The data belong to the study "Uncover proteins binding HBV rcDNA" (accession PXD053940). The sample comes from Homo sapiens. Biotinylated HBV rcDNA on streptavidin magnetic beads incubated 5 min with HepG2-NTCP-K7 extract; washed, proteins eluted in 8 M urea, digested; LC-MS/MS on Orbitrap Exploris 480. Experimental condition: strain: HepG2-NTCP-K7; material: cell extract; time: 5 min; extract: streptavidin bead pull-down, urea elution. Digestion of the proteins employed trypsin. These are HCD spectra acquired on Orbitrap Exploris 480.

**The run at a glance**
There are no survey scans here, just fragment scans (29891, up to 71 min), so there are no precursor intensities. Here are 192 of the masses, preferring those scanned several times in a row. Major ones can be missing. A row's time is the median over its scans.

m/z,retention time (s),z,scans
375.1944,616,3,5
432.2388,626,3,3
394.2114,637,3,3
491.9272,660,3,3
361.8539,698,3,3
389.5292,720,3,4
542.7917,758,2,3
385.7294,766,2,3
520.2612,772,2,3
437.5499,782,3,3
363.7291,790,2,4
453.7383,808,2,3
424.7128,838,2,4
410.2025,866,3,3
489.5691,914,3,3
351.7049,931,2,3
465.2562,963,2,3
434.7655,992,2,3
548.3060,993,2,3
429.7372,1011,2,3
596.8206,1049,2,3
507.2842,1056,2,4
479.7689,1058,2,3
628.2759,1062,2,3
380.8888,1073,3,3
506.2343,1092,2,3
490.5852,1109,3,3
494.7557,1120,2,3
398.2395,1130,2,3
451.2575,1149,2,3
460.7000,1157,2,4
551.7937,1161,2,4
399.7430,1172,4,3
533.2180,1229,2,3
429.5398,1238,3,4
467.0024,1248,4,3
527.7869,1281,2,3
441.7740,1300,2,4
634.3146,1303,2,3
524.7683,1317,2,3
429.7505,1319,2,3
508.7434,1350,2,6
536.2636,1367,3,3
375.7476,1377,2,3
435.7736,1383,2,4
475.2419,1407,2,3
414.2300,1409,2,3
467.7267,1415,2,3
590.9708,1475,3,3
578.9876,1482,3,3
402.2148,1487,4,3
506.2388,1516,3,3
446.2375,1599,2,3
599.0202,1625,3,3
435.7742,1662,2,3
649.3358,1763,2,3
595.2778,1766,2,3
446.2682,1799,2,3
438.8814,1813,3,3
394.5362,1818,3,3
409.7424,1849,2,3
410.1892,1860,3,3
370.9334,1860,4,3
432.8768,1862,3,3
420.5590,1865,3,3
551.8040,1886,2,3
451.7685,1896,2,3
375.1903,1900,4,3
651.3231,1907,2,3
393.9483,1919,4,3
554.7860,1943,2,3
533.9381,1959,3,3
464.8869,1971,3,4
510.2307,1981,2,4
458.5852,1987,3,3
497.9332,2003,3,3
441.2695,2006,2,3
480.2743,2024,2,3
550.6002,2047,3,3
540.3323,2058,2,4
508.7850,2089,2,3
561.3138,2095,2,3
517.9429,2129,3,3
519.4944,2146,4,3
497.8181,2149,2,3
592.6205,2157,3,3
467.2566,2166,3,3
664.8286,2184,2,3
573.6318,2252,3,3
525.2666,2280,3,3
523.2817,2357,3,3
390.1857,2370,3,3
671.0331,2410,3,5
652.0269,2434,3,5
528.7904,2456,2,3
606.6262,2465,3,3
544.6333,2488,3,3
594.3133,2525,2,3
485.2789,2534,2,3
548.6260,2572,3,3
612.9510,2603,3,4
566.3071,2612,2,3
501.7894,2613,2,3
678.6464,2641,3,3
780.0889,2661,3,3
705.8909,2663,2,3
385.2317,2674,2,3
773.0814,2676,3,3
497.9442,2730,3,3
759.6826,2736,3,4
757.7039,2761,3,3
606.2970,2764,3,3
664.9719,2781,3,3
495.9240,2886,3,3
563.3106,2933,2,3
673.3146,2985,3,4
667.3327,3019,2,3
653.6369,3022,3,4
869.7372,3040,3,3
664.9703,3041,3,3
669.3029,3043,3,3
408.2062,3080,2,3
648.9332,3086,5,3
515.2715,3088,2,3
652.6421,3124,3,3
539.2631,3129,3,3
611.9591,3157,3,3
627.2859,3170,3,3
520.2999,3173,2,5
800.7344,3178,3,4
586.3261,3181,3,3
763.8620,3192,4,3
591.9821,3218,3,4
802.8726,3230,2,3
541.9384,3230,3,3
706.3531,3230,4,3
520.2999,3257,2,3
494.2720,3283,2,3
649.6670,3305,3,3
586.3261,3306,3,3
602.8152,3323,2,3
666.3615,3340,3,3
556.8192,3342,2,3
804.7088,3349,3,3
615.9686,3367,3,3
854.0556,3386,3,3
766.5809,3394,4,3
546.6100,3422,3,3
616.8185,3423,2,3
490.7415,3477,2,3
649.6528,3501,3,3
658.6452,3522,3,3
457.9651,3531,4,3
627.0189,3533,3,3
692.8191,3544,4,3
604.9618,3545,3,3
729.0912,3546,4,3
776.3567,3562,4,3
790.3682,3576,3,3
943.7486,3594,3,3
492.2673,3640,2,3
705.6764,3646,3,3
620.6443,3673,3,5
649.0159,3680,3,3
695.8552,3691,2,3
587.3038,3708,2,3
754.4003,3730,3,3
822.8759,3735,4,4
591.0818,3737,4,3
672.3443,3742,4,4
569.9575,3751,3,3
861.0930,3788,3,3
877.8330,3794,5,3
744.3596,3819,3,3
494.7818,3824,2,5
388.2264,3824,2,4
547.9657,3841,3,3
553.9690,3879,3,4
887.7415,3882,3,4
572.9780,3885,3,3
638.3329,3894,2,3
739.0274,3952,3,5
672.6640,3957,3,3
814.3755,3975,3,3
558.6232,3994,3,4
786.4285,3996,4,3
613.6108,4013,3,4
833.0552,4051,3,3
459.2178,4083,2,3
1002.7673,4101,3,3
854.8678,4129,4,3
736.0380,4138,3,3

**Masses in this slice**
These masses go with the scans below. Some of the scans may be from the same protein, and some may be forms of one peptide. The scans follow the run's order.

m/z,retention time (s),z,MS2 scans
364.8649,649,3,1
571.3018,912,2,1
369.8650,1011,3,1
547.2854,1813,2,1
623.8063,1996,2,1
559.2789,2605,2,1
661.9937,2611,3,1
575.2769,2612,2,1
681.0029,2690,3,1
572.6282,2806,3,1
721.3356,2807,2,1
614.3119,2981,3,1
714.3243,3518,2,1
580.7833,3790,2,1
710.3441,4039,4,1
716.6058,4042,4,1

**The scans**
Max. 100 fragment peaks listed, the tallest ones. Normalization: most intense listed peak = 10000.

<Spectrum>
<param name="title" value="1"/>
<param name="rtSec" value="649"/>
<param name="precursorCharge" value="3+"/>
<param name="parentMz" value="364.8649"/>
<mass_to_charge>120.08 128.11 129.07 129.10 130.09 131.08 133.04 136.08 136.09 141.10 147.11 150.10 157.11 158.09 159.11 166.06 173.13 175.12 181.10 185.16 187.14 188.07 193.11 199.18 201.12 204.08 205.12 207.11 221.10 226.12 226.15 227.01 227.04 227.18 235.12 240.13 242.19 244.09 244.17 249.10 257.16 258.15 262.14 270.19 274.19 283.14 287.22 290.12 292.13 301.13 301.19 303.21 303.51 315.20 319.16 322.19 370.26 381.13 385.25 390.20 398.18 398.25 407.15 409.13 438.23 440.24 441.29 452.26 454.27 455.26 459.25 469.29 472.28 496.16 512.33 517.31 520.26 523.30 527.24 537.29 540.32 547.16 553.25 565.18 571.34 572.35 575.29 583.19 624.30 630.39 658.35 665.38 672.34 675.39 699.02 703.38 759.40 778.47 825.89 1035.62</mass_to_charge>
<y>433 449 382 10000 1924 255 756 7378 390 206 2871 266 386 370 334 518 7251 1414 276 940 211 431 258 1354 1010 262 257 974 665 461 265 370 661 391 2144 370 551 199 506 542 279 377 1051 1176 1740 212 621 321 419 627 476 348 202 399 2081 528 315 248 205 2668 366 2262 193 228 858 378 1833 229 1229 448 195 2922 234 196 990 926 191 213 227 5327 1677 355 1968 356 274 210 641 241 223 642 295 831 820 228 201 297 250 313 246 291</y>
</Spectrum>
Assigned peaks: 147.11 [y1], 262.14 [y2], 319.16 [y3], 390.20 [y4], 553.25 [y5], 624.30 [y6], 270.19 [b2], 398.25 [b3], 469.29 [b4], 540.32 [b5], 703.38 [b6], 129.10 [y1-H2O], 130.09 [y1-NH3], 452.26 [b4-NH3], 523.30 [b5-NH3], 370.26 [a3], 441.29 [a4], 512.33 [a5], 675.39 [a6], 244.09 [int. AGD], 292.13 [int. YAG], 407.15 [int. YAGD], 136.08 [imm. Y]
Candidate: RLQAAYAGDK (high, 99%)
Source protein: Spectrin beta chain, non-erythrocytic 1 (SPTBN1, Q01082)

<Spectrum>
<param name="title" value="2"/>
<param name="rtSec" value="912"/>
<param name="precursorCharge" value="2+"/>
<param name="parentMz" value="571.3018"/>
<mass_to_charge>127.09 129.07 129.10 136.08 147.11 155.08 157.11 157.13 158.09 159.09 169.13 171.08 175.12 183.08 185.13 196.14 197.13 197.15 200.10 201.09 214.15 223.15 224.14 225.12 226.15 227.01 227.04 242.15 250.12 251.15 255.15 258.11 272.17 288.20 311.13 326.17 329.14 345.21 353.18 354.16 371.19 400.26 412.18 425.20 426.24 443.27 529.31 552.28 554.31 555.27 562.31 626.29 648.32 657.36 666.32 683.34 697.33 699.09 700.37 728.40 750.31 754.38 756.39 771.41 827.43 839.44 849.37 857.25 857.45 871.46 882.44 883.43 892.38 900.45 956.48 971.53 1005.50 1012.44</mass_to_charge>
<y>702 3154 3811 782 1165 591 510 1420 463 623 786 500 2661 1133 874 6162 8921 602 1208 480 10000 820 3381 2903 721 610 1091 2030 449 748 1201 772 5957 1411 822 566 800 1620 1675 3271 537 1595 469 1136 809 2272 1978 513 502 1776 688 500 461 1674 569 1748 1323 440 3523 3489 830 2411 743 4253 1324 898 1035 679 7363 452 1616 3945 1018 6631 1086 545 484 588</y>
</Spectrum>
Assigned peaks: 175.12 [y1], 272.17 [y2], 443.27 [y3], 700.37 [y5], 771.41 [y6], 900.45 [y7], 242.15 [b2], 371.19 [b3], 157.11 [y1-H2O], 158.09 [y1-NH3], 255.15 [y2-NH3], 426.24 [y3-NH3], 554.31 [y4-H2O], 683.34 [y5-NH3], 754.38 [y6-NH3], 882.44 [y7-H2O], 883.43 [y7-NH3], 224.14 [b2-H2O], 225.12 [b2-NH3], 353.18 [b3-H2O], 354.16 [b3-NH3], 425.20 [b4-NH3], 552.28 [b5-H2O], 214.15 [a2], 183.08 [int. EA-H2O], 200.10 [int. AQ], 201.09 [int. EA], 258.11 [int. QE], 311.13 [int. EAQ-H2O], 329.14 [int. EAQ]
Candidate: QIEAQEK(carb)PR (fairly high, 85%)
Source protein: Spectrin beta chain, non-erythrocytic 1 (SPTBN1, Q01082)

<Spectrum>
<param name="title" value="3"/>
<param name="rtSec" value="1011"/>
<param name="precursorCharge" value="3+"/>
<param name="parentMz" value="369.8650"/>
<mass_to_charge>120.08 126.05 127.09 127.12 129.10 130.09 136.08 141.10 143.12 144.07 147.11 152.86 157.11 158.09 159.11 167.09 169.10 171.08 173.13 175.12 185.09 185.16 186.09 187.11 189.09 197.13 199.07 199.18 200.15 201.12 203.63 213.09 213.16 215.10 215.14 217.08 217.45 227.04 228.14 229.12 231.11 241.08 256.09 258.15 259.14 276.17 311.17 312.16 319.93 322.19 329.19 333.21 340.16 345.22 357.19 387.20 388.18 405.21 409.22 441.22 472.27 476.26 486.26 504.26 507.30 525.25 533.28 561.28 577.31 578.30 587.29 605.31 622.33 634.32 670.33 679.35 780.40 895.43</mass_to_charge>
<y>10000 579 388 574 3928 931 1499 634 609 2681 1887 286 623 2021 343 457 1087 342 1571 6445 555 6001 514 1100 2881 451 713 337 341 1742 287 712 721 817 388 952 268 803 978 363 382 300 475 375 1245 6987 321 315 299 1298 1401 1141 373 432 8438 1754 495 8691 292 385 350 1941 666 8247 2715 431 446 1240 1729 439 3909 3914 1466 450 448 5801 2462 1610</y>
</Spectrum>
Assigned peaks: 175.12 [y1], 322.19 [y2], 507.30 [y3], 622.33 [y4], 679.35 [y5], 780.40 [y6], 895.43 [y7], 213.16 [b2], 486.26 [b5], 157.11 [y1-H2O], 158.09 [y1-NH3], 605.31 [y4-NH3], 185.16 [a2], 120.08 [imm. F]
Candidate: LVDTGDK(cam)FR (medium, 75%)
Source protein: Spectrin beta chain, non-erythrocytic 1 (SPTBN1, Q01082), if the peptide is right

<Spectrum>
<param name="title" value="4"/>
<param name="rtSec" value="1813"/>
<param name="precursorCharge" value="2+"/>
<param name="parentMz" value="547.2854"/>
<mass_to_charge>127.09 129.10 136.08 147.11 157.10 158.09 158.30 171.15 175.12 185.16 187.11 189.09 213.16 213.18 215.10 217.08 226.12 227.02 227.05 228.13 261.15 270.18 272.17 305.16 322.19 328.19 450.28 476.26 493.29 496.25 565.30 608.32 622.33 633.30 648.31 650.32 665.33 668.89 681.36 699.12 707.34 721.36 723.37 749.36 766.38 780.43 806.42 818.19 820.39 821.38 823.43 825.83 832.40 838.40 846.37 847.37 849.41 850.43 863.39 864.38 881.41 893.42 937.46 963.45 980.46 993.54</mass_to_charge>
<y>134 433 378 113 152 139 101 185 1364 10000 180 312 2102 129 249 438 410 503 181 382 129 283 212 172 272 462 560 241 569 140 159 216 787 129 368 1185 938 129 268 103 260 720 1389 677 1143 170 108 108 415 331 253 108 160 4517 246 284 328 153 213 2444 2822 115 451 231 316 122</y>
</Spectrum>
Assigned peaks: 175.12 [y1], 322.19 [y2], 493.29 [y3], 608.32 [y4], 665.33 [y5], 766.38 [y6], 881.41 [y7], 980.46 [y8], 213.16 [b2], 328.19 [b3], 158.09 [y1-NH3], 305.16 [y2-NH3], 476.26 [y3-NH3], 648.31 [y5-NH3], 749.36 [y6-NH3], 863.39 [y7-H2O], 864.38 [y7-NH3], 963.45 [y8-NH3], 185.16 [a2], 187.11 [int. VD-CO], 189.09 [int. DT-CO], 215.10 [int. VD], 217.08 [int. DT]
Candidate: LVDTGDK(carb)FR (fairly high, 90%)
Source protein: Spectrin beta chain, non-erythrocytic 1 (SPTBN1, Q01082)

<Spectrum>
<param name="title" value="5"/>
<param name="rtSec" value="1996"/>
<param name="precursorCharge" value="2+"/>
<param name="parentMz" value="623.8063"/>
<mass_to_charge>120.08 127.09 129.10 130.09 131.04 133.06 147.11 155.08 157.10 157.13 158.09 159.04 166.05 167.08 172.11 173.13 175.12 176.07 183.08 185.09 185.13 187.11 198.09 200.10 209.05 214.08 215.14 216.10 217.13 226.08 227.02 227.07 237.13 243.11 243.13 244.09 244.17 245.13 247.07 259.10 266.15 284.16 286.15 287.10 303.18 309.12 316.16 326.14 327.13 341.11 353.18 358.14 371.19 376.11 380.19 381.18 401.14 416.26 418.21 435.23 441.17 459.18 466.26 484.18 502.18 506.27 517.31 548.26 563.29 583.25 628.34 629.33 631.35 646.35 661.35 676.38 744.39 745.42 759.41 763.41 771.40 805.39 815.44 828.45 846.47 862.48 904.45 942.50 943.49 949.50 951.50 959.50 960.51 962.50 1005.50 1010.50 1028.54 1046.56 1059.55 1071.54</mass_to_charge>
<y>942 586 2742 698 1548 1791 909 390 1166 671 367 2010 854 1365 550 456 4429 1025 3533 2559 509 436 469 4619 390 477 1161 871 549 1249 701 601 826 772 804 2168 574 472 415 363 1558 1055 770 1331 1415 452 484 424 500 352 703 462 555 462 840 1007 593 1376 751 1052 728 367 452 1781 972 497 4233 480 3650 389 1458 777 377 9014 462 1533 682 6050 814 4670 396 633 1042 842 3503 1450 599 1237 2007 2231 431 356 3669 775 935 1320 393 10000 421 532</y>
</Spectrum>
Assigned peaks: 175.12 [y1], 303.18 [y2], 416.26 [y3], 517.31 [y4], 646.35 [y5], 745.42 [y6], 846.47 [y7], 960.51 [y8], 159.04 [b1], 287.10 [b2], 401.14 [b3], 502.18 [b4], 158.09 [y1-NH3], 286.15 [y2-NH3], 628.34 [y5-H2O], 828.45 [y7-H2O], 942.50 [y8-H2O], 943.49 [y8-NH3], 1071.54 [y9-NH3], 484.18 [b4-H2O], 583.25 [b5-H2O], 131.04 [a1], 259.10 [a2]
Candidate: (carb)-DQNTVETLQR (fairly high, 90%)
Source protein: Spectrin beta chain, non-erythrocytic 1 (SPTBN1, Q01082)

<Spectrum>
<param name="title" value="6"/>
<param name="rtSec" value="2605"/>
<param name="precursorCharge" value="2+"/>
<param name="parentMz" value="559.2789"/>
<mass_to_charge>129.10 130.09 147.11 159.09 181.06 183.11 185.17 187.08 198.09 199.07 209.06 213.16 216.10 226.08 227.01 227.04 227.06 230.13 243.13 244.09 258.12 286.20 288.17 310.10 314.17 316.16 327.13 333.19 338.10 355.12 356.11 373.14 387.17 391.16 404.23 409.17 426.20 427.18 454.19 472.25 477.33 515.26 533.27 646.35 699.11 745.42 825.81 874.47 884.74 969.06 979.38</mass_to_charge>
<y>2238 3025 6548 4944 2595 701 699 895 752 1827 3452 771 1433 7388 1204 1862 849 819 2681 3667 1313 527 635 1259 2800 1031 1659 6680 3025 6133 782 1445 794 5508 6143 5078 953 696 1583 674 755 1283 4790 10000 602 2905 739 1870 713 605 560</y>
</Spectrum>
Assigned peaks: 147.11 [y1], 333.19 [y2], 404.23 [y3], 533.27 [y4], 646.35 [y5], 745.42 [y6], 874.47 [y7], 244.09 [b2], 373.14 [b3], 129.10 [y1-H2O], 130.09 [y1-NH3], 316.16 [y2-NH3], 515.26 [y4-H2O], 226.08 [b2-H2O], 227.06 [b2-NH3], 355.12 [b3-H2O], 356.11 [b3-NH3], 454.19 [b4-H2O], 216.10 [a2], 185.17 [int. VL-CO], 213.16 [int. VL], 230.13 [int. AW-CO], 243.13 [int. LE], 258.12 [int. AW], 314.17 [int. LEA], 387.17 [int. EAW], 159.09 [imm. W]
Candidate: ENEVLEAWK (high, 99%)
Source protein: Spectrin beta chain, non-erythrocytic 1 (SPTBN1, Q01082)

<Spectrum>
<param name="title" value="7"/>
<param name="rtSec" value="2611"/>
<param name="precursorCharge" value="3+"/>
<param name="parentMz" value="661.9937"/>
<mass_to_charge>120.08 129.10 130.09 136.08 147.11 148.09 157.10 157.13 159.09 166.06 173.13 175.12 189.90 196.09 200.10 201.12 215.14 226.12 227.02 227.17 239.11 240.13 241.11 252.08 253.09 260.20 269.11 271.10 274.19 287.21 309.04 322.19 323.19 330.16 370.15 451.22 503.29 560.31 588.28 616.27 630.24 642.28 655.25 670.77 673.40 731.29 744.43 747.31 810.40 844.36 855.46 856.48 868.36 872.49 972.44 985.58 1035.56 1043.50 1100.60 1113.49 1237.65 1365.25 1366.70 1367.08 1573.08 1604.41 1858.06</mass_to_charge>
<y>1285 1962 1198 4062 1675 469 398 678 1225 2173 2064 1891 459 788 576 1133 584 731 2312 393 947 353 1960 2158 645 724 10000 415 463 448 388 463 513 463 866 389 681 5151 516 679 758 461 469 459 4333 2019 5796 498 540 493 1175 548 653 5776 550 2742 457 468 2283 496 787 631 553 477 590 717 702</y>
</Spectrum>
Assigned peaks: 175.12 [y1], 274.19 [y2], 503.29 [y4], 560.31 [y5], 673.40 [y6], 744.43 [y7], 872.49 [y8], 985.58 [y9], 1100.60 [y10], 1237.65 [y11], 1366.70 [y12], 269.11 [b2], 370.15 [b3], 747.31 [b6], 855.46 [y8-NH3], 241.11 [a2], 200.10 [int. QA], 239.11 [int. HT], 253.09 [int. HD], 120.08 [imm. F]
Candidate: MHTTFEHDIQALGTQVR (high, 99%)
Source protein: Spectrin beta chain, non-erythrocytic 1 (SPTBN1, Q01082)

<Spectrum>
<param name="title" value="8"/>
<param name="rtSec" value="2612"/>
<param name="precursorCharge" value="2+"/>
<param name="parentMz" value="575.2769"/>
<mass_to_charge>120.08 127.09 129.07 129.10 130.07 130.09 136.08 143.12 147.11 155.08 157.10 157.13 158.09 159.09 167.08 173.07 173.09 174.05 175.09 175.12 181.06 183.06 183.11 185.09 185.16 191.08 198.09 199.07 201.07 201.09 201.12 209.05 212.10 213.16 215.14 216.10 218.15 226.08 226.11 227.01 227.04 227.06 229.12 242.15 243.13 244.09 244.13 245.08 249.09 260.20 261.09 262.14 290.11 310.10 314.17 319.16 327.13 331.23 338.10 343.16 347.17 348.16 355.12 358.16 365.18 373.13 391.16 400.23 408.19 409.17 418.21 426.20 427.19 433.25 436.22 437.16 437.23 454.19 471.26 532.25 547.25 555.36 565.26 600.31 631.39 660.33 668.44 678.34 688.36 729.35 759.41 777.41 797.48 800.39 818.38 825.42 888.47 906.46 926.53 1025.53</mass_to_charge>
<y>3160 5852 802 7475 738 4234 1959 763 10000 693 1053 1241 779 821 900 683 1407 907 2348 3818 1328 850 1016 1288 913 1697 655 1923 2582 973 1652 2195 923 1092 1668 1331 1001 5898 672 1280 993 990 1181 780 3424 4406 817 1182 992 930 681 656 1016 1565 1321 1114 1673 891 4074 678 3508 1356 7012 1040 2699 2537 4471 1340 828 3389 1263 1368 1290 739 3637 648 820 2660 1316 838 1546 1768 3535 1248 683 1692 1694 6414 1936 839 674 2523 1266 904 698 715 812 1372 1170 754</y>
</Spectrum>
Relative to scan 6, the neutral mass is about 32.00 Da heavier. Recurring here: scan 6's b2, b3 and y1. Shifted by that mass: scan 6's y2 to 365.18, y3 to 436.22, y4 to 565.26, y5 to 678.34, y6 to 777.41.
Assigned peaks: 147.11 [y1], 365.18 [y2], 436.22 [y3], 565.26 [y4], 678.34 [y5], 777.41 [y6], 906.46 [y7], 244.09 [b2], 373.13 [b3], 129.10 [y1-H2O], 130.09 [y1-NH3], 347.17 [y2-H2O], 418.21 [y3-H2O], 547.25 [y4-H2O], 660.33 [y5-H2O], 759.41 [y6-H2O], 226.08 [b2-H2O], 227.06 [b2-NH3], 355.12 [b3-H2O], 454.19 [b4-H2O], 216.10 [a2], 314.17 [int. LEA], 343.16 [int. NEV], 159.09 [imm. W]
Candidate: ENEVLEAW(diox)K (fairly high, 90%)
Source protein: Spectrin beta chain, non-erythrocytic 1 (SPTBN1, Q01082)

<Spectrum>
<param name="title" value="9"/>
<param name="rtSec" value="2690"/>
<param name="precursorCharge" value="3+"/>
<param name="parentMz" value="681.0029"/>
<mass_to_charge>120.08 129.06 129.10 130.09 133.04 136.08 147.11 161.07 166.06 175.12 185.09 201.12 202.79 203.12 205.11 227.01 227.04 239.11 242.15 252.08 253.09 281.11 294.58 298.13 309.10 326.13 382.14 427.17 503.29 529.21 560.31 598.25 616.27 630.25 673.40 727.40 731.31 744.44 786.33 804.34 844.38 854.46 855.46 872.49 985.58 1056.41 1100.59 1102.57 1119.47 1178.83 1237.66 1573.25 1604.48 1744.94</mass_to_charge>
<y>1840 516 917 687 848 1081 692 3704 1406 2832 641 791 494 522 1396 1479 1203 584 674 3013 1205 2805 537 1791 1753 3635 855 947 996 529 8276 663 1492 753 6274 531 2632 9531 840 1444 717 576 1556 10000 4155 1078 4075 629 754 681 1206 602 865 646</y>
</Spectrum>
Against scan 7, this peptide measures about 57.03 Da heavier. The peaks in common include scan 7's y4, y5, y6, y7, y8, y9, y10 and y11. Shifted by that mass: that scan's b2 to 326.13, b3 to 427.17, b6 to 804.34.
Assigned peaks: 175.12 [y1], 503.29 [y4], 560.31 [y5], 673.40 [y6], 744.44 [y7], 872.49 [y8], 985.58 [y9], 1100.59 [y10], 1237.66 [y11], 326.13 [b2], 427.17 [b3], 804.34 [b6], 1056.41 [b8], 855.46 [y8-NH3], 786.33 [b6-H2O], 161.07 [a1], 298.13 [a2], 239.11 [int. HT], 242.15 [int. IQ], 382.14 [int. EHD], 120.08 [imm. F]
Candidate: (cam)-MHTTFEHDIQALGTQVR (low, 50%); MH(cam)TTFEHDIQALGTQVR (very low, 20%)
Same sequence; the site is what is uncertain.
Source protein: Spectrin beta chain, non-erythrocytic 1 (SPTBN1, Q01082), if the peptide is right

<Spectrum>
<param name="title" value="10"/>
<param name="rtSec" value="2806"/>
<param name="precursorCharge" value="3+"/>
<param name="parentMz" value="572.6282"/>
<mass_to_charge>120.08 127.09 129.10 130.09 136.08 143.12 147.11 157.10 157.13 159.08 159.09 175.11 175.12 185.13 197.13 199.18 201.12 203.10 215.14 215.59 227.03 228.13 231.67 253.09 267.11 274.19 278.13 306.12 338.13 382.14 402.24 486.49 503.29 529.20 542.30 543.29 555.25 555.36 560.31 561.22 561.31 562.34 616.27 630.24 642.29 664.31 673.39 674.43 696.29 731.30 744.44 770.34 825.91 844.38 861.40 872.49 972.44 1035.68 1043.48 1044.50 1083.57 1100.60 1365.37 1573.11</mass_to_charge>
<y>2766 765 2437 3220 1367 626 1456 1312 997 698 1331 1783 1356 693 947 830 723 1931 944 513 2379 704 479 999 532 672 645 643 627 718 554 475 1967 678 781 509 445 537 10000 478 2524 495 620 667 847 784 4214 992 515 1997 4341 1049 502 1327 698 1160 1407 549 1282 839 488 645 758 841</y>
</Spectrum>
Against scan 7, this peptide measures about 268.10 Da lighter. Recurring here: scan 7's y1, y2, y4, y5, y6, y7, y8 and y10.
Assigned peaks: 175.12 [y1], 274.19 [y2], 402.24 [y3], 503.29 [y4], 560.31 [y5], 673.39 [y6], 744.44 [y7], 872.49 [y8], 1100.60 [y10], 203.10 [b2], 616.27 [b5], 731.30 [b6], 844.38 [b7], 972.44 [b8], 1043.48 [b9], 542.30 [y5-H2O], 543.29 [y5-NH3], 1083.57 [y10-NH3], 175.11 [a2], 157.13 [int. AL-CO], 159.08 [int. GT], 185.13 [int. AL], 228.13 [int. QV], 253.09 [int. HD], 382.14 [int. EHD], 529.20 [int. FEHD], 120.08 [imm. F]
Candidate: TTFEHDIQALGTQVR (high, 99%)
Source protein: Spectrin beta chain, non-erythrocytic 1 (SPTBN1, Q01082)

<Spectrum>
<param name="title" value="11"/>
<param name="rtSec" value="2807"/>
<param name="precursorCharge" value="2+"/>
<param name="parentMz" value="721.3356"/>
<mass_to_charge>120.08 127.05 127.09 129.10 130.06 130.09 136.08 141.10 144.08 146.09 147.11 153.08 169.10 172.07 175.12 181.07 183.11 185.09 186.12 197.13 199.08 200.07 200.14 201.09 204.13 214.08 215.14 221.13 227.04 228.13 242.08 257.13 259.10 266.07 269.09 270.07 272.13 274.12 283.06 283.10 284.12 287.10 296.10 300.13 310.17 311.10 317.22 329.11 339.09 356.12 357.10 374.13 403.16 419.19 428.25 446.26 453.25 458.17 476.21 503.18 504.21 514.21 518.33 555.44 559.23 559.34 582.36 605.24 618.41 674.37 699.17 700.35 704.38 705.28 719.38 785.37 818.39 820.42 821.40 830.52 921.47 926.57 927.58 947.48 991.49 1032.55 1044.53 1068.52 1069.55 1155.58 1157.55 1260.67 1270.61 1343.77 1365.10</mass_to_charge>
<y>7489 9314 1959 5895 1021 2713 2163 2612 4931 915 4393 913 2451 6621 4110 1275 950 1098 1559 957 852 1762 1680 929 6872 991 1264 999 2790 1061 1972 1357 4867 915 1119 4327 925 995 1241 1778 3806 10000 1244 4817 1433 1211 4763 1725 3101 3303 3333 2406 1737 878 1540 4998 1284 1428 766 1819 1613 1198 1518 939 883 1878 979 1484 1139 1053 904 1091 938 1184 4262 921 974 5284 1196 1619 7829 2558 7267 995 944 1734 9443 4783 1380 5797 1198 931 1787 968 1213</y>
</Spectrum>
Assigned peaks: 147.11 [y1], 204.13 [y2], 317.22 [y3], 446.26 [y4], 559.34 [y5], 719.38 [y6], 820.42 [y7], 921.47 [y8], 1068.52 [y9], 1155.58 [y10], 1270.61 [y11], 172.07 [b1], 287.10 [b2], 374.13 [b3], 129.10 [y1-H2O], 130.09 [y1-NH3], 186.12 [y2-H2O], 428.25 [y4-H2O], 269.09 [b2-H2O], 270.07 [b2-NH3], 356.12 [b3-H2O], 357.10 [b3-NH3], 503.18 [b4-H2O], 705.28 [b6-H2O], 144.08 [a1], 259.10 [a2], 274.12 [int. C(cam)I], 403.16 [int. C(cam)IE], 504.21 [int. TC(cam)IE], 120.08 [imm. F]
Candidate: (cam)-NDSFTTC(cam)IELGK (fairly high, 90%)
Source protein: Spectrin beta chain, non-erythrocytic 1 (SPTBN1, Q01082)

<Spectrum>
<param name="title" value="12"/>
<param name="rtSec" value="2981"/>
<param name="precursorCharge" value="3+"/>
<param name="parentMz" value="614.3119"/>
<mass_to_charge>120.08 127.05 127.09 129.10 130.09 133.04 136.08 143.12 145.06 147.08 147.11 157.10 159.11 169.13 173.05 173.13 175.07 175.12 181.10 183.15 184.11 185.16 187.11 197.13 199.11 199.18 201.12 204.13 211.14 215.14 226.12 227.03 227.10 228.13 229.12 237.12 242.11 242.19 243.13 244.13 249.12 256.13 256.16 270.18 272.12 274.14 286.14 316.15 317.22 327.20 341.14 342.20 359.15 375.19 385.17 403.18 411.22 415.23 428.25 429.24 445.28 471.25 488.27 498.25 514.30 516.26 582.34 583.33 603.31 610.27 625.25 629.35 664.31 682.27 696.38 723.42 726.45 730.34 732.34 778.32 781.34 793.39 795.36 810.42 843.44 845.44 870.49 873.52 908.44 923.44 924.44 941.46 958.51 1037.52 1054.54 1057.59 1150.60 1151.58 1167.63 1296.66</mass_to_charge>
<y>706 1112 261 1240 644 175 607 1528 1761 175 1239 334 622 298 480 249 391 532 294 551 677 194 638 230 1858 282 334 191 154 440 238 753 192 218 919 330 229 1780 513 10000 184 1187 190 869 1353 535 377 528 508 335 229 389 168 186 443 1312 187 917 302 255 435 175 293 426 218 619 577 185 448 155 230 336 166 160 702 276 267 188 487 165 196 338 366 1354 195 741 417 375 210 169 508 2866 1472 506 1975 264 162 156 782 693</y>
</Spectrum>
Assigned peaks: 147.11 [y1], 317.22 [y3], 159.11 [y3^2], 445.28 [y4], 582.34 [y5], 696.38 [y6], 810.42 [y7], 941.46 [y8], 1054.54 [y9], 1167.63 [y10], 1296.66 [y11], 173.05 [b1], 272.12 [b2], 359.15 [b3], 129.10 [y1-H2O], 130.09 [y1-NH3], 242.19 [y2-H2O], 428.25 [y4-NH3], 793.39 [y7-NH3], 924.44 [y8-NH3], 1037.52 [y9-NH3], 1150.60 [y10-NH3], 341.14 [b3-H2O], 145.06 [a1], 244.13 [a2], 147.08 [int. SS-CO], 175.07 [int. SS], 187.11 [int. VS], 201.12 [int. VE-CO], 215.14 [int. EL-CO], 229.12 [int. VE], 243.13 [int. EL], 256.13 [int. VSS-H2O], 274.14 [int. VSS], 316.15 [int. SVE], 342.20 [int. VEL], 403.18 [int. SSVE], 429.24 [int. SVEL]
Candidate: (cam)-DVSSVELLMNNHQGIK (fairly high, 85%)
Source protein: Spectrin beta chain, non-erythrocytic 1 (SPTBN1, Q01082)

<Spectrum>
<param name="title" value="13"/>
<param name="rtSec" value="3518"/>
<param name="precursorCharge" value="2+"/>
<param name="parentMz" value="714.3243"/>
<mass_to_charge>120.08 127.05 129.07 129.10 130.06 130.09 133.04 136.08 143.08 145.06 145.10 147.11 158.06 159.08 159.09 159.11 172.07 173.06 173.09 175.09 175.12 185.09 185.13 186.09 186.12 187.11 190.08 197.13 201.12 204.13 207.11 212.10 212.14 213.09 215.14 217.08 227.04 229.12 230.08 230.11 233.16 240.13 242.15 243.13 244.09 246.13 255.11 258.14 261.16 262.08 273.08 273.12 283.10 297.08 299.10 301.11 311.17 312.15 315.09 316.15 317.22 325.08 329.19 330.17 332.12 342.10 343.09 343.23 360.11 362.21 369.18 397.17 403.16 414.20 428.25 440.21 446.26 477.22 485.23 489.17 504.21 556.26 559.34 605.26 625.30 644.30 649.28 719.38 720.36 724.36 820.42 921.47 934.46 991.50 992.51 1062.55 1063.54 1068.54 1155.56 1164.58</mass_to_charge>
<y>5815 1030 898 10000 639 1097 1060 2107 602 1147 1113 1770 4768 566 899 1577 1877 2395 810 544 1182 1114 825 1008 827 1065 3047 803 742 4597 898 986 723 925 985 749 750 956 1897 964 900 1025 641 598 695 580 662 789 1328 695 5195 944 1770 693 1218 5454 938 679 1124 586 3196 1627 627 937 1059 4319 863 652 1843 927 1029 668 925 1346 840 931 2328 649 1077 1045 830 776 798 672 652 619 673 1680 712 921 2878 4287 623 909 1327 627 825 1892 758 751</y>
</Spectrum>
Against scan 11, the neutral mass is about 14.02 Da lighter. The peaks in common include that scan's y3, y4, y5, y6, y7, y8, y9 and y10. Moved by the same mass: scan 11's b2 to 273.08, b3 to 360.11.
Assigned peaks: 147.11 [y1], 204.13 [y2], 317.22 [y3], 446.26 [y4], 559.34 [y5], 719.38 [y6], 820.42 [y7], 921.47 [y8], 1068.54 [y9], 1155.56 [y10], 158.06 [b1], 273.08 [b2], 360.11 [b3], 129.10 [y1-H2O], 130.09 [y1-NH3], 186.12 [y2-H2O], 187.11 [y2-NH3], 428.25 [y4-H2O], 342.10 [b3-H2O], 489.17 [b4-H2O], 130.06 [a1], 332.12 [a3], 403.16 [int. C(cam)IE], 504.21 [int. TC(cam)IE], 120.08 [imm. F], 133.04 [imm. C(cam)]
Candidate: (carb)-NDSFTTC(cam)IELGK (fairly high, 90%)
Source protein: Spectrin beta chain, non-erythrocytic 1 (SPTBN1, Q01082)

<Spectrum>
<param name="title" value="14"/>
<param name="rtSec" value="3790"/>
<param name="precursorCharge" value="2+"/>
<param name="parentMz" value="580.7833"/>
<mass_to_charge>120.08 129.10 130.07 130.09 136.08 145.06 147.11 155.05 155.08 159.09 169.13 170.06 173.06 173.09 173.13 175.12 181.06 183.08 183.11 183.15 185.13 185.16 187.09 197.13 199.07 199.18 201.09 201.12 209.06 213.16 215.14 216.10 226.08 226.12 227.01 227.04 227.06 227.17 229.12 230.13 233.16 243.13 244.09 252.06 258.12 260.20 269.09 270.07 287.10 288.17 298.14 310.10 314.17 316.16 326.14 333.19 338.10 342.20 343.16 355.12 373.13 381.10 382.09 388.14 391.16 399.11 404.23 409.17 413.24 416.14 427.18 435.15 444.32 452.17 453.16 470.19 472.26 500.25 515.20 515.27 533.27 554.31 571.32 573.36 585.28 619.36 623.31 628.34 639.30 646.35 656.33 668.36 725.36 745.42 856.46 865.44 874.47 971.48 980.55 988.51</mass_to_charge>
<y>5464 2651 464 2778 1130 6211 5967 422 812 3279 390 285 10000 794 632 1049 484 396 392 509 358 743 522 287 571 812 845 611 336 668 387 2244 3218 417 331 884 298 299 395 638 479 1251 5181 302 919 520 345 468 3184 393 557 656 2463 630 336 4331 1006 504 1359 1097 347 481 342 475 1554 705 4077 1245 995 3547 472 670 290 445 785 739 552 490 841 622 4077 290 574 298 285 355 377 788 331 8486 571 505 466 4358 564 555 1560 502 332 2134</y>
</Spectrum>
Compared with scan 6, this peptide measures about 43.01 Da heavier. Shared peaks include that scan's y1, y2, y3, y4, y5, y6 and y7. Moved by the same mass: scan 6's b2 to 287.10, b3 to 416.14.
Assigned peaks: 147.11 [y1], 333.19 [y2], 404.23 [y3], 533.27 [y4], 646.35 [y5], 745.42 [y6], 874.47 [y7], 988.51 [y8], 173.06 [b1], 287.10 [b2], 416.14 [b3], 515.20 [b4], 129.10 [y1-H2O], 130.09 [y1-NH3], 316.16 [y2-NH3], 628.34 [y5-H2O], 856.46 [y7-H2O], 971.48 [y8-NH3], 269.09 [b2-H2O], 270.07 [b2-NH3], 399.11 [b3-NH3], 145.06 [a1], 388.14 [a3], 173.09 [int. EA-CO], 183.08 [int. EA-H2O], 185.16 [int. VL-CO], 201.09 [int. EA], 201.12 [int. EV-CO], 213.16 [int. VL], 215.14 [int. LE-CO], 216.10 [int. NE-CO], 226.08 [int. NE-H2O], 229.12 [int. EV], 230.13 [int. AW-CO], 243.13 [int. LE], 244.09 [int. NE], 258.12 [int. AW], 314.17 [int. LEA], 342.20 [int. EVL], 343.16 [int. NEV], 413.24 [int. VLEA], 500.25 [int. LEAW], 159.09 [imm. W]
Candidate: (carb)-ENEVLEAWK (fairly high, 90%)
Source protein: Spectrin beta chain, non-erythrocytic 1 (SPTBN1, Q01082)

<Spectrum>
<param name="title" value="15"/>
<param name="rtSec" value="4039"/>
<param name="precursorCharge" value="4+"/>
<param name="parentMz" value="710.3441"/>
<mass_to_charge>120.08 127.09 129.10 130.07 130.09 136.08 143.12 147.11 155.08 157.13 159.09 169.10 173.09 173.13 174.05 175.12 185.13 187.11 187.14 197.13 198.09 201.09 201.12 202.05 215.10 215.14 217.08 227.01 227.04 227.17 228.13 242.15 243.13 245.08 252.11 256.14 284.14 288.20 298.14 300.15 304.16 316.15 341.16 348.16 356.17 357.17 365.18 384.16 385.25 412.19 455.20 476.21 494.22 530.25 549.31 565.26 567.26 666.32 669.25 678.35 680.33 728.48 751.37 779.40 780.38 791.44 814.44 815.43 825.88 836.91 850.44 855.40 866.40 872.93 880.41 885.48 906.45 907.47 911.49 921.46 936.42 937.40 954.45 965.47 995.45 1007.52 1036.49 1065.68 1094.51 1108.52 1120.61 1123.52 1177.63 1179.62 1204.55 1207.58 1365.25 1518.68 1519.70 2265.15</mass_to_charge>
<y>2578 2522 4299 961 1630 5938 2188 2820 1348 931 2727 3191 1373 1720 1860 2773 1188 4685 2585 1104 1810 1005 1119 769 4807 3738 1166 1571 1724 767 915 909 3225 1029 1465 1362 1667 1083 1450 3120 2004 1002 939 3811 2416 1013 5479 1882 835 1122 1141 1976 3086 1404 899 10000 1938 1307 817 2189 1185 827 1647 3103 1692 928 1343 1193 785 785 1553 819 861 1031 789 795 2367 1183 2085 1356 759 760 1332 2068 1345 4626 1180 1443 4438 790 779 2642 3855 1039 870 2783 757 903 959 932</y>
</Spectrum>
Assigned peaks: 147.11 [y1], 365.18 [y2], 494.22 [y3], 565.26 [y4], 678.35 [y5], 921.46 [y8], 1036.49 [y9], 1123.52 [y10], 1518.68 [y14], 872.93 [y16^2], 215.10 [b2], 316.15 [b3], 666.32 [b6], 779.40 [b7], 850.44 [b8], 965.47 [b9], 1094.51 [b10], 1207.58 [b11], 129.10 [y1-H2O], 130.09 [y1-NH3], 348.16 [y2-NH3], 476.21 [y3-H2O], 298.14 [b3-H2O], 187.11 [a2], 300.15 [int. LAD], 159.09 [imm. W]
Candidate: VDTVNHLADELINSGHSDAATIAEW(diox)K (fairly high, 90%)
Source protein: Spectrin beta chain, non-erythrocytic 1 (SPTBN1, Q01082)

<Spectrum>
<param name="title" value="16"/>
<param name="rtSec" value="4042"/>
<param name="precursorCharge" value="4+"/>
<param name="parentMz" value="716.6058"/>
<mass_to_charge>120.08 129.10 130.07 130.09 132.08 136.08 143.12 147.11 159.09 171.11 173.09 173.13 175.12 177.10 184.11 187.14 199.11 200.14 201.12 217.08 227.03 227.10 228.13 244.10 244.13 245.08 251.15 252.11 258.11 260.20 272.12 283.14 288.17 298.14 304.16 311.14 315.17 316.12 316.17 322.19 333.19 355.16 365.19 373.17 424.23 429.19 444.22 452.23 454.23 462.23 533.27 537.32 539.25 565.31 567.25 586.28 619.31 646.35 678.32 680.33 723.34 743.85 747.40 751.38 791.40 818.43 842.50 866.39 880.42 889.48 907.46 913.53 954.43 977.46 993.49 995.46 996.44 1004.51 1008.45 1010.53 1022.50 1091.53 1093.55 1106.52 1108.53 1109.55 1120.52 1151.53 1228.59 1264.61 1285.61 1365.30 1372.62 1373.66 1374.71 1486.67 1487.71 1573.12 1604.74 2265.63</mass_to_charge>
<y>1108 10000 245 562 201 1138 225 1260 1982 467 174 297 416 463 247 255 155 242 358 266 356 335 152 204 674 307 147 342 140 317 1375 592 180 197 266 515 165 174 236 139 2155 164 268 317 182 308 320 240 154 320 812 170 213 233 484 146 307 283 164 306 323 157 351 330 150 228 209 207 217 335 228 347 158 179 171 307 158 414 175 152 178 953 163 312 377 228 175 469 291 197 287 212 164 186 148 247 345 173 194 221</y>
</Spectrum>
Assigned peaks: 147.11 [y1], 333.19 [y2], 462.23 [y3], 533.27 [y4], 646.35 [y5], 747.40 [y6], 818.43 [y7], 889.48 [y8], 1004.51 [y9], 1091.53 [y10], 1228.59 [y11], 1285.61 [y12], 1486.67 [y14], 743.85 [y14^2], 272.12 [b2], 373.17 [b3], 586.28 [b5], 723.34 [b6], 907.46 [b8], 1022.50 [b9], 1151.53 [b10], 1264.61 [b11], 130.09 [y1-NH3], 316.17 [y2-NH3], 444.22 [y3-H2O], 678.32 [y13-NH3^2], 791.40 [y15-H2O^2], 355.16 [b3-H2O], 454.23 [b4-H2O], 129.10 [a1], 244.13 [a2], 173.09 [int. AT], 173.13 [int. TV-CO], 200.14 [int. IN-CO], 201.12 [int. TV], 217.08 [int. DT], 228.13 [int. IN], 245.08 [int. DE], 251.15 [int. HL], 252.11 [int. NH], 258.11 [int. DAA], 322.19 [int. HLA], 452.23 [int. TVNH], 159.09 [imm. W]
Candidate: (cam)-VDTVNHLADELINSGHSDAATIAEWK (low, 40%)
Source protein: Spectrin beta chain, non-erythrocytic 1 (SPTBN1, Q01082), if the peptide is right

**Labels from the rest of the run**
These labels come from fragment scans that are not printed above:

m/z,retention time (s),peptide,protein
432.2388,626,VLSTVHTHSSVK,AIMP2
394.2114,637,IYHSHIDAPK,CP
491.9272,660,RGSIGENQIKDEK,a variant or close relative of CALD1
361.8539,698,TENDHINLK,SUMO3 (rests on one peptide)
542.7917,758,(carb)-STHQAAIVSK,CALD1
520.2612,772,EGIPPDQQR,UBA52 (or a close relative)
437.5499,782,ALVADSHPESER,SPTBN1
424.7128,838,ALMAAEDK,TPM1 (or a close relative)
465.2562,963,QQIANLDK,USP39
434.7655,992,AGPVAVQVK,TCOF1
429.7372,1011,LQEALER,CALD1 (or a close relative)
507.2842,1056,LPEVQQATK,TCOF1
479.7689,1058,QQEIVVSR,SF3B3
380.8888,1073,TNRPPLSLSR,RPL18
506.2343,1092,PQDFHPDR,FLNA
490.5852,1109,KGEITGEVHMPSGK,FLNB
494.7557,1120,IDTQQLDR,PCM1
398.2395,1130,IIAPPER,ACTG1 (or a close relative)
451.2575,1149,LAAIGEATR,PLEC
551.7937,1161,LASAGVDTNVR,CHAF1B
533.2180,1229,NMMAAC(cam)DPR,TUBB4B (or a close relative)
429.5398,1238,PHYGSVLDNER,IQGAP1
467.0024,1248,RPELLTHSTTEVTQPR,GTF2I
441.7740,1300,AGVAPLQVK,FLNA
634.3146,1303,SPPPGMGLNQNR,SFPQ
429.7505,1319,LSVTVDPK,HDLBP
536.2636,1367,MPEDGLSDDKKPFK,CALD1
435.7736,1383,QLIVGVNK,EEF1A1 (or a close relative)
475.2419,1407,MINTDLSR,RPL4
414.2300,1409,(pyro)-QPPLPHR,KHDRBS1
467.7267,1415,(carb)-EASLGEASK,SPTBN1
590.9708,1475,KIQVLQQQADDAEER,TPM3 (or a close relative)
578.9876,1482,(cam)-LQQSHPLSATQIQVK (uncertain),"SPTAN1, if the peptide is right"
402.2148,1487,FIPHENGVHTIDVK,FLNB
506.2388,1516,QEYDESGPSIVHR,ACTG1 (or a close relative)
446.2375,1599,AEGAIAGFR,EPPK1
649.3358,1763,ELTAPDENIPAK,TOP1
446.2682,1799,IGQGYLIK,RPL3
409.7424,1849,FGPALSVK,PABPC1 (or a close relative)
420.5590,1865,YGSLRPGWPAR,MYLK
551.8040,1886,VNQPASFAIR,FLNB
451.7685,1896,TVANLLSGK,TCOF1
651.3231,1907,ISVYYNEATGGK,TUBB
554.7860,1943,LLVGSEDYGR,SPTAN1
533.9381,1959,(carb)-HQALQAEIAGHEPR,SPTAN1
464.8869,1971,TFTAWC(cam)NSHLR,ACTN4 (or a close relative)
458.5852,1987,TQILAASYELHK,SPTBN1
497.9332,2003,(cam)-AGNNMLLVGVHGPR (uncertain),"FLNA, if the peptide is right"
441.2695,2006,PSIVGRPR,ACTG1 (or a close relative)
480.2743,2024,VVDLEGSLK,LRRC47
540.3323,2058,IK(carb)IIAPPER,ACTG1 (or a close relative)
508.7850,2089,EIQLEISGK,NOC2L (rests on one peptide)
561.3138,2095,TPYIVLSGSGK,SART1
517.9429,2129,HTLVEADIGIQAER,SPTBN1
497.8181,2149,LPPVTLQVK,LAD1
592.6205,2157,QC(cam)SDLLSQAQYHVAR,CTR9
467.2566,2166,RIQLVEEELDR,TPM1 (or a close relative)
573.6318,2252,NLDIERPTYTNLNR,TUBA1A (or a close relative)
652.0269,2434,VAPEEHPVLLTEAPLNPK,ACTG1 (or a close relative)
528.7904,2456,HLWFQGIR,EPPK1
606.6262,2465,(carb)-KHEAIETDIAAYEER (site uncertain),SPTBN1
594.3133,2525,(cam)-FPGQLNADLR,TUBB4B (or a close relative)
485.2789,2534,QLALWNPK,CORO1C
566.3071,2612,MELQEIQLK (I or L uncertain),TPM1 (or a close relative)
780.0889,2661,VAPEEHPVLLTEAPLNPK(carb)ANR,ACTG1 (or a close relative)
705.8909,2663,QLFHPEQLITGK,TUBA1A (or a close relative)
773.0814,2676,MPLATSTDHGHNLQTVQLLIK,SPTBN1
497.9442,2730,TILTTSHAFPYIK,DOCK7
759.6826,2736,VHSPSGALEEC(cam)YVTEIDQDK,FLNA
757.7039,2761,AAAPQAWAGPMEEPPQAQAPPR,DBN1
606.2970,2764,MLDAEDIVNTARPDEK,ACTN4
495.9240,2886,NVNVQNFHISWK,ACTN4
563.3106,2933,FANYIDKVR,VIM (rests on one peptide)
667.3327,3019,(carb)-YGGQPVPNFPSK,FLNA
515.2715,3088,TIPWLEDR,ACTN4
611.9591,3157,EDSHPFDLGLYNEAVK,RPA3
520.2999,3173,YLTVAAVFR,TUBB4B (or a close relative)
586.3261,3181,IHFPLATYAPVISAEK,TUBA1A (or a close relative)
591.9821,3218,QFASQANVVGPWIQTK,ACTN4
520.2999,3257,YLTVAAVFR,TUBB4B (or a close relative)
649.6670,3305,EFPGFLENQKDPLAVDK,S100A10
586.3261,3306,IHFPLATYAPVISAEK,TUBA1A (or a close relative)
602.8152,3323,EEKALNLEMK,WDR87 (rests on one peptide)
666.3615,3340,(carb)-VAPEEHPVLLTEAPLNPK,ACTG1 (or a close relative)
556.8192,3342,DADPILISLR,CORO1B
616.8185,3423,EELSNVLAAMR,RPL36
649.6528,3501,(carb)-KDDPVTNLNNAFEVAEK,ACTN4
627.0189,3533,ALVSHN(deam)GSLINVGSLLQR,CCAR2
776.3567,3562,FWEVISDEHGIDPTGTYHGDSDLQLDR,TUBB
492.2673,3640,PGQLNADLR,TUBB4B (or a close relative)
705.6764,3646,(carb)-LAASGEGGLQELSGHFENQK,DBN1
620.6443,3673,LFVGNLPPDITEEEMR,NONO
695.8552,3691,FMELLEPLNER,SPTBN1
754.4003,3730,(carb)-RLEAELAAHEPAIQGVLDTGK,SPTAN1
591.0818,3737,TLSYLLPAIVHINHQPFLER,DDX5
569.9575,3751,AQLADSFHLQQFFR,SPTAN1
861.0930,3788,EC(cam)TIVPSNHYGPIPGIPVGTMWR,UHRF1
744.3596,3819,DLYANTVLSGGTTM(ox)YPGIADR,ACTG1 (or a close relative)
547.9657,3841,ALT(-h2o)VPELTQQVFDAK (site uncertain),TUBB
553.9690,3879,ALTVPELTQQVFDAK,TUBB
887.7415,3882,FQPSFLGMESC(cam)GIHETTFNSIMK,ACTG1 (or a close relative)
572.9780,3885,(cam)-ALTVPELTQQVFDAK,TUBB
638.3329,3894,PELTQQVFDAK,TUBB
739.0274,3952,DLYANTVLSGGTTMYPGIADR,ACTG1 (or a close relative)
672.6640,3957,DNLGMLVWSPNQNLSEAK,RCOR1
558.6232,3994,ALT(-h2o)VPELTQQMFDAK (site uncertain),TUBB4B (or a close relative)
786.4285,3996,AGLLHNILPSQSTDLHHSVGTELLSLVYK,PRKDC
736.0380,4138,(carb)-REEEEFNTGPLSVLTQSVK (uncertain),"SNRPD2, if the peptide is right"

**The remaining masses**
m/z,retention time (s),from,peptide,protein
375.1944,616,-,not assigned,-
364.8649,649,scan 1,RLQAAYAGDK,SPTBN1
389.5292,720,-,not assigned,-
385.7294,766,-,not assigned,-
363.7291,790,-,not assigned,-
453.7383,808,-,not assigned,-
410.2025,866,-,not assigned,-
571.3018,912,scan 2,QIEAQEK(carb)PR,SPTBN1
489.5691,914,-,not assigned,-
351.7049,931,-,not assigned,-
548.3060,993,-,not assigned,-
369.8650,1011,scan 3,LVDTGDK(cam)FR (uncertain),"SPTBN1, if the peptide is right"
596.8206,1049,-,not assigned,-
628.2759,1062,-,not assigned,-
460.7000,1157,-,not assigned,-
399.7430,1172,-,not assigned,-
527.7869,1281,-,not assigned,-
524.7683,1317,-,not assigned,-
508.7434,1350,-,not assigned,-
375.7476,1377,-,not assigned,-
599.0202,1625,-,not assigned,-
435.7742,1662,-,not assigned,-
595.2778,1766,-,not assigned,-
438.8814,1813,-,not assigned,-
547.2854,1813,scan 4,LVDTGDK(carb)FR,SPTBN1
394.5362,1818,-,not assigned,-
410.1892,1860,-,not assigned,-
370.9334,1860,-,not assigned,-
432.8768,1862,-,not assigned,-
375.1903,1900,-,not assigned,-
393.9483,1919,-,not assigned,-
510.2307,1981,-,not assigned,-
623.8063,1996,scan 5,(carb)-DQNTVETLQR,SPTBN1
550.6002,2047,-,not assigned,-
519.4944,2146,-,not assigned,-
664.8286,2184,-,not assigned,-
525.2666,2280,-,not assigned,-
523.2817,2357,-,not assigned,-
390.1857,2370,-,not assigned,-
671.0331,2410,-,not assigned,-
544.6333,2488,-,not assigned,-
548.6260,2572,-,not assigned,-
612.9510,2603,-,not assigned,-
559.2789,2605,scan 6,ENEVLEAWK,SPTBN1
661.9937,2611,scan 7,MHTTFEHDIQALGTQVR,SPTBN1
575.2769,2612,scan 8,ENEVLEAW(diox)K,SPTBN1
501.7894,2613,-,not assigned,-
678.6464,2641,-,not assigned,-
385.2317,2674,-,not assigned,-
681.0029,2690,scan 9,(cam)-MHTTFEHDIQALGTQVR (uncertain),"SPTBN1, if the peptide is right"
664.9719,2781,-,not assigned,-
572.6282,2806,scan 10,TTFEHDIQALGTQVR,SPTBN1
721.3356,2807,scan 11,(cam)-NDSFTTC(cam)IELGK,SPTBN1
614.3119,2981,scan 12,(cam)-DVSSVELLMNNHQGIK,SPTBN1
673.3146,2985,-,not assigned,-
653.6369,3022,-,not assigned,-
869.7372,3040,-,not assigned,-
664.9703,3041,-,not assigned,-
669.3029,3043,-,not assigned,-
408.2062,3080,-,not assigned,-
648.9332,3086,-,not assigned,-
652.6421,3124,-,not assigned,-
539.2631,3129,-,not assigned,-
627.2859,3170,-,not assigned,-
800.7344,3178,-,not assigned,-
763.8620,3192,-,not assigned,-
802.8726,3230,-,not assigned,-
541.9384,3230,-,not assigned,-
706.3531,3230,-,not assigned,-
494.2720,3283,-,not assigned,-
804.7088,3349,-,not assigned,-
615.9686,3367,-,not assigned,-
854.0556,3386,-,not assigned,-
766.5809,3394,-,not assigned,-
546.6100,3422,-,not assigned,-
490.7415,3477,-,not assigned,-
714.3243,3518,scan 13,(carb)-NDSFTTC(cam)IELGK,SPTBN1
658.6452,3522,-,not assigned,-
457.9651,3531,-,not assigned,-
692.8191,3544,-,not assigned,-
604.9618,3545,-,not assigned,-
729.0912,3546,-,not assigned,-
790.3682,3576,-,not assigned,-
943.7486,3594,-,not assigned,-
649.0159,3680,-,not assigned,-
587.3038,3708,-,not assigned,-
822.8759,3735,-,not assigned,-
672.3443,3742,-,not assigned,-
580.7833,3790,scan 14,(carb)-ENEVLEAWK,SPTBN1
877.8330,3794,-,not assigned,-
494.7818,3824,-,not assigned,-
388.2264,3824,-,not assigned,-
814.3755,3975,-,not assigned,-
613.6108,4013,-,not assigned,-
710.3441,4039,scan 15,VDTVNHLADELINSGHSDAATIAEW(diox)K,SPTBN1
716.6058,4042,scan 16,(cam)-VDTVNHLADELINSGHSDAATIAEWK (only a guess),"SPTBN1, if the peptide is right"
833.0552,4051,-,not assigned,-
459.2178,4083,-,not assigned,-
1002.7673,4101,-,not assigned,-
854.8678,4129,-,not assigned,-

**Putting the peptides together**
- Scans 1, 2, 4, 5, 6, 7, 8, 10, 11, 12, 13, 14 and 15: 10 peptides of Spectrin beta chain, non-erythrocytic 1 (SPTBN1, Q01082). These scans cover residues 1755-1780, 1835-1861, 1869-1878, 1886-1894, 1907-1915, 1933-1957 and 1964-1975 of its 2364 residues. Scans 3, 9 and 16 may belong here too.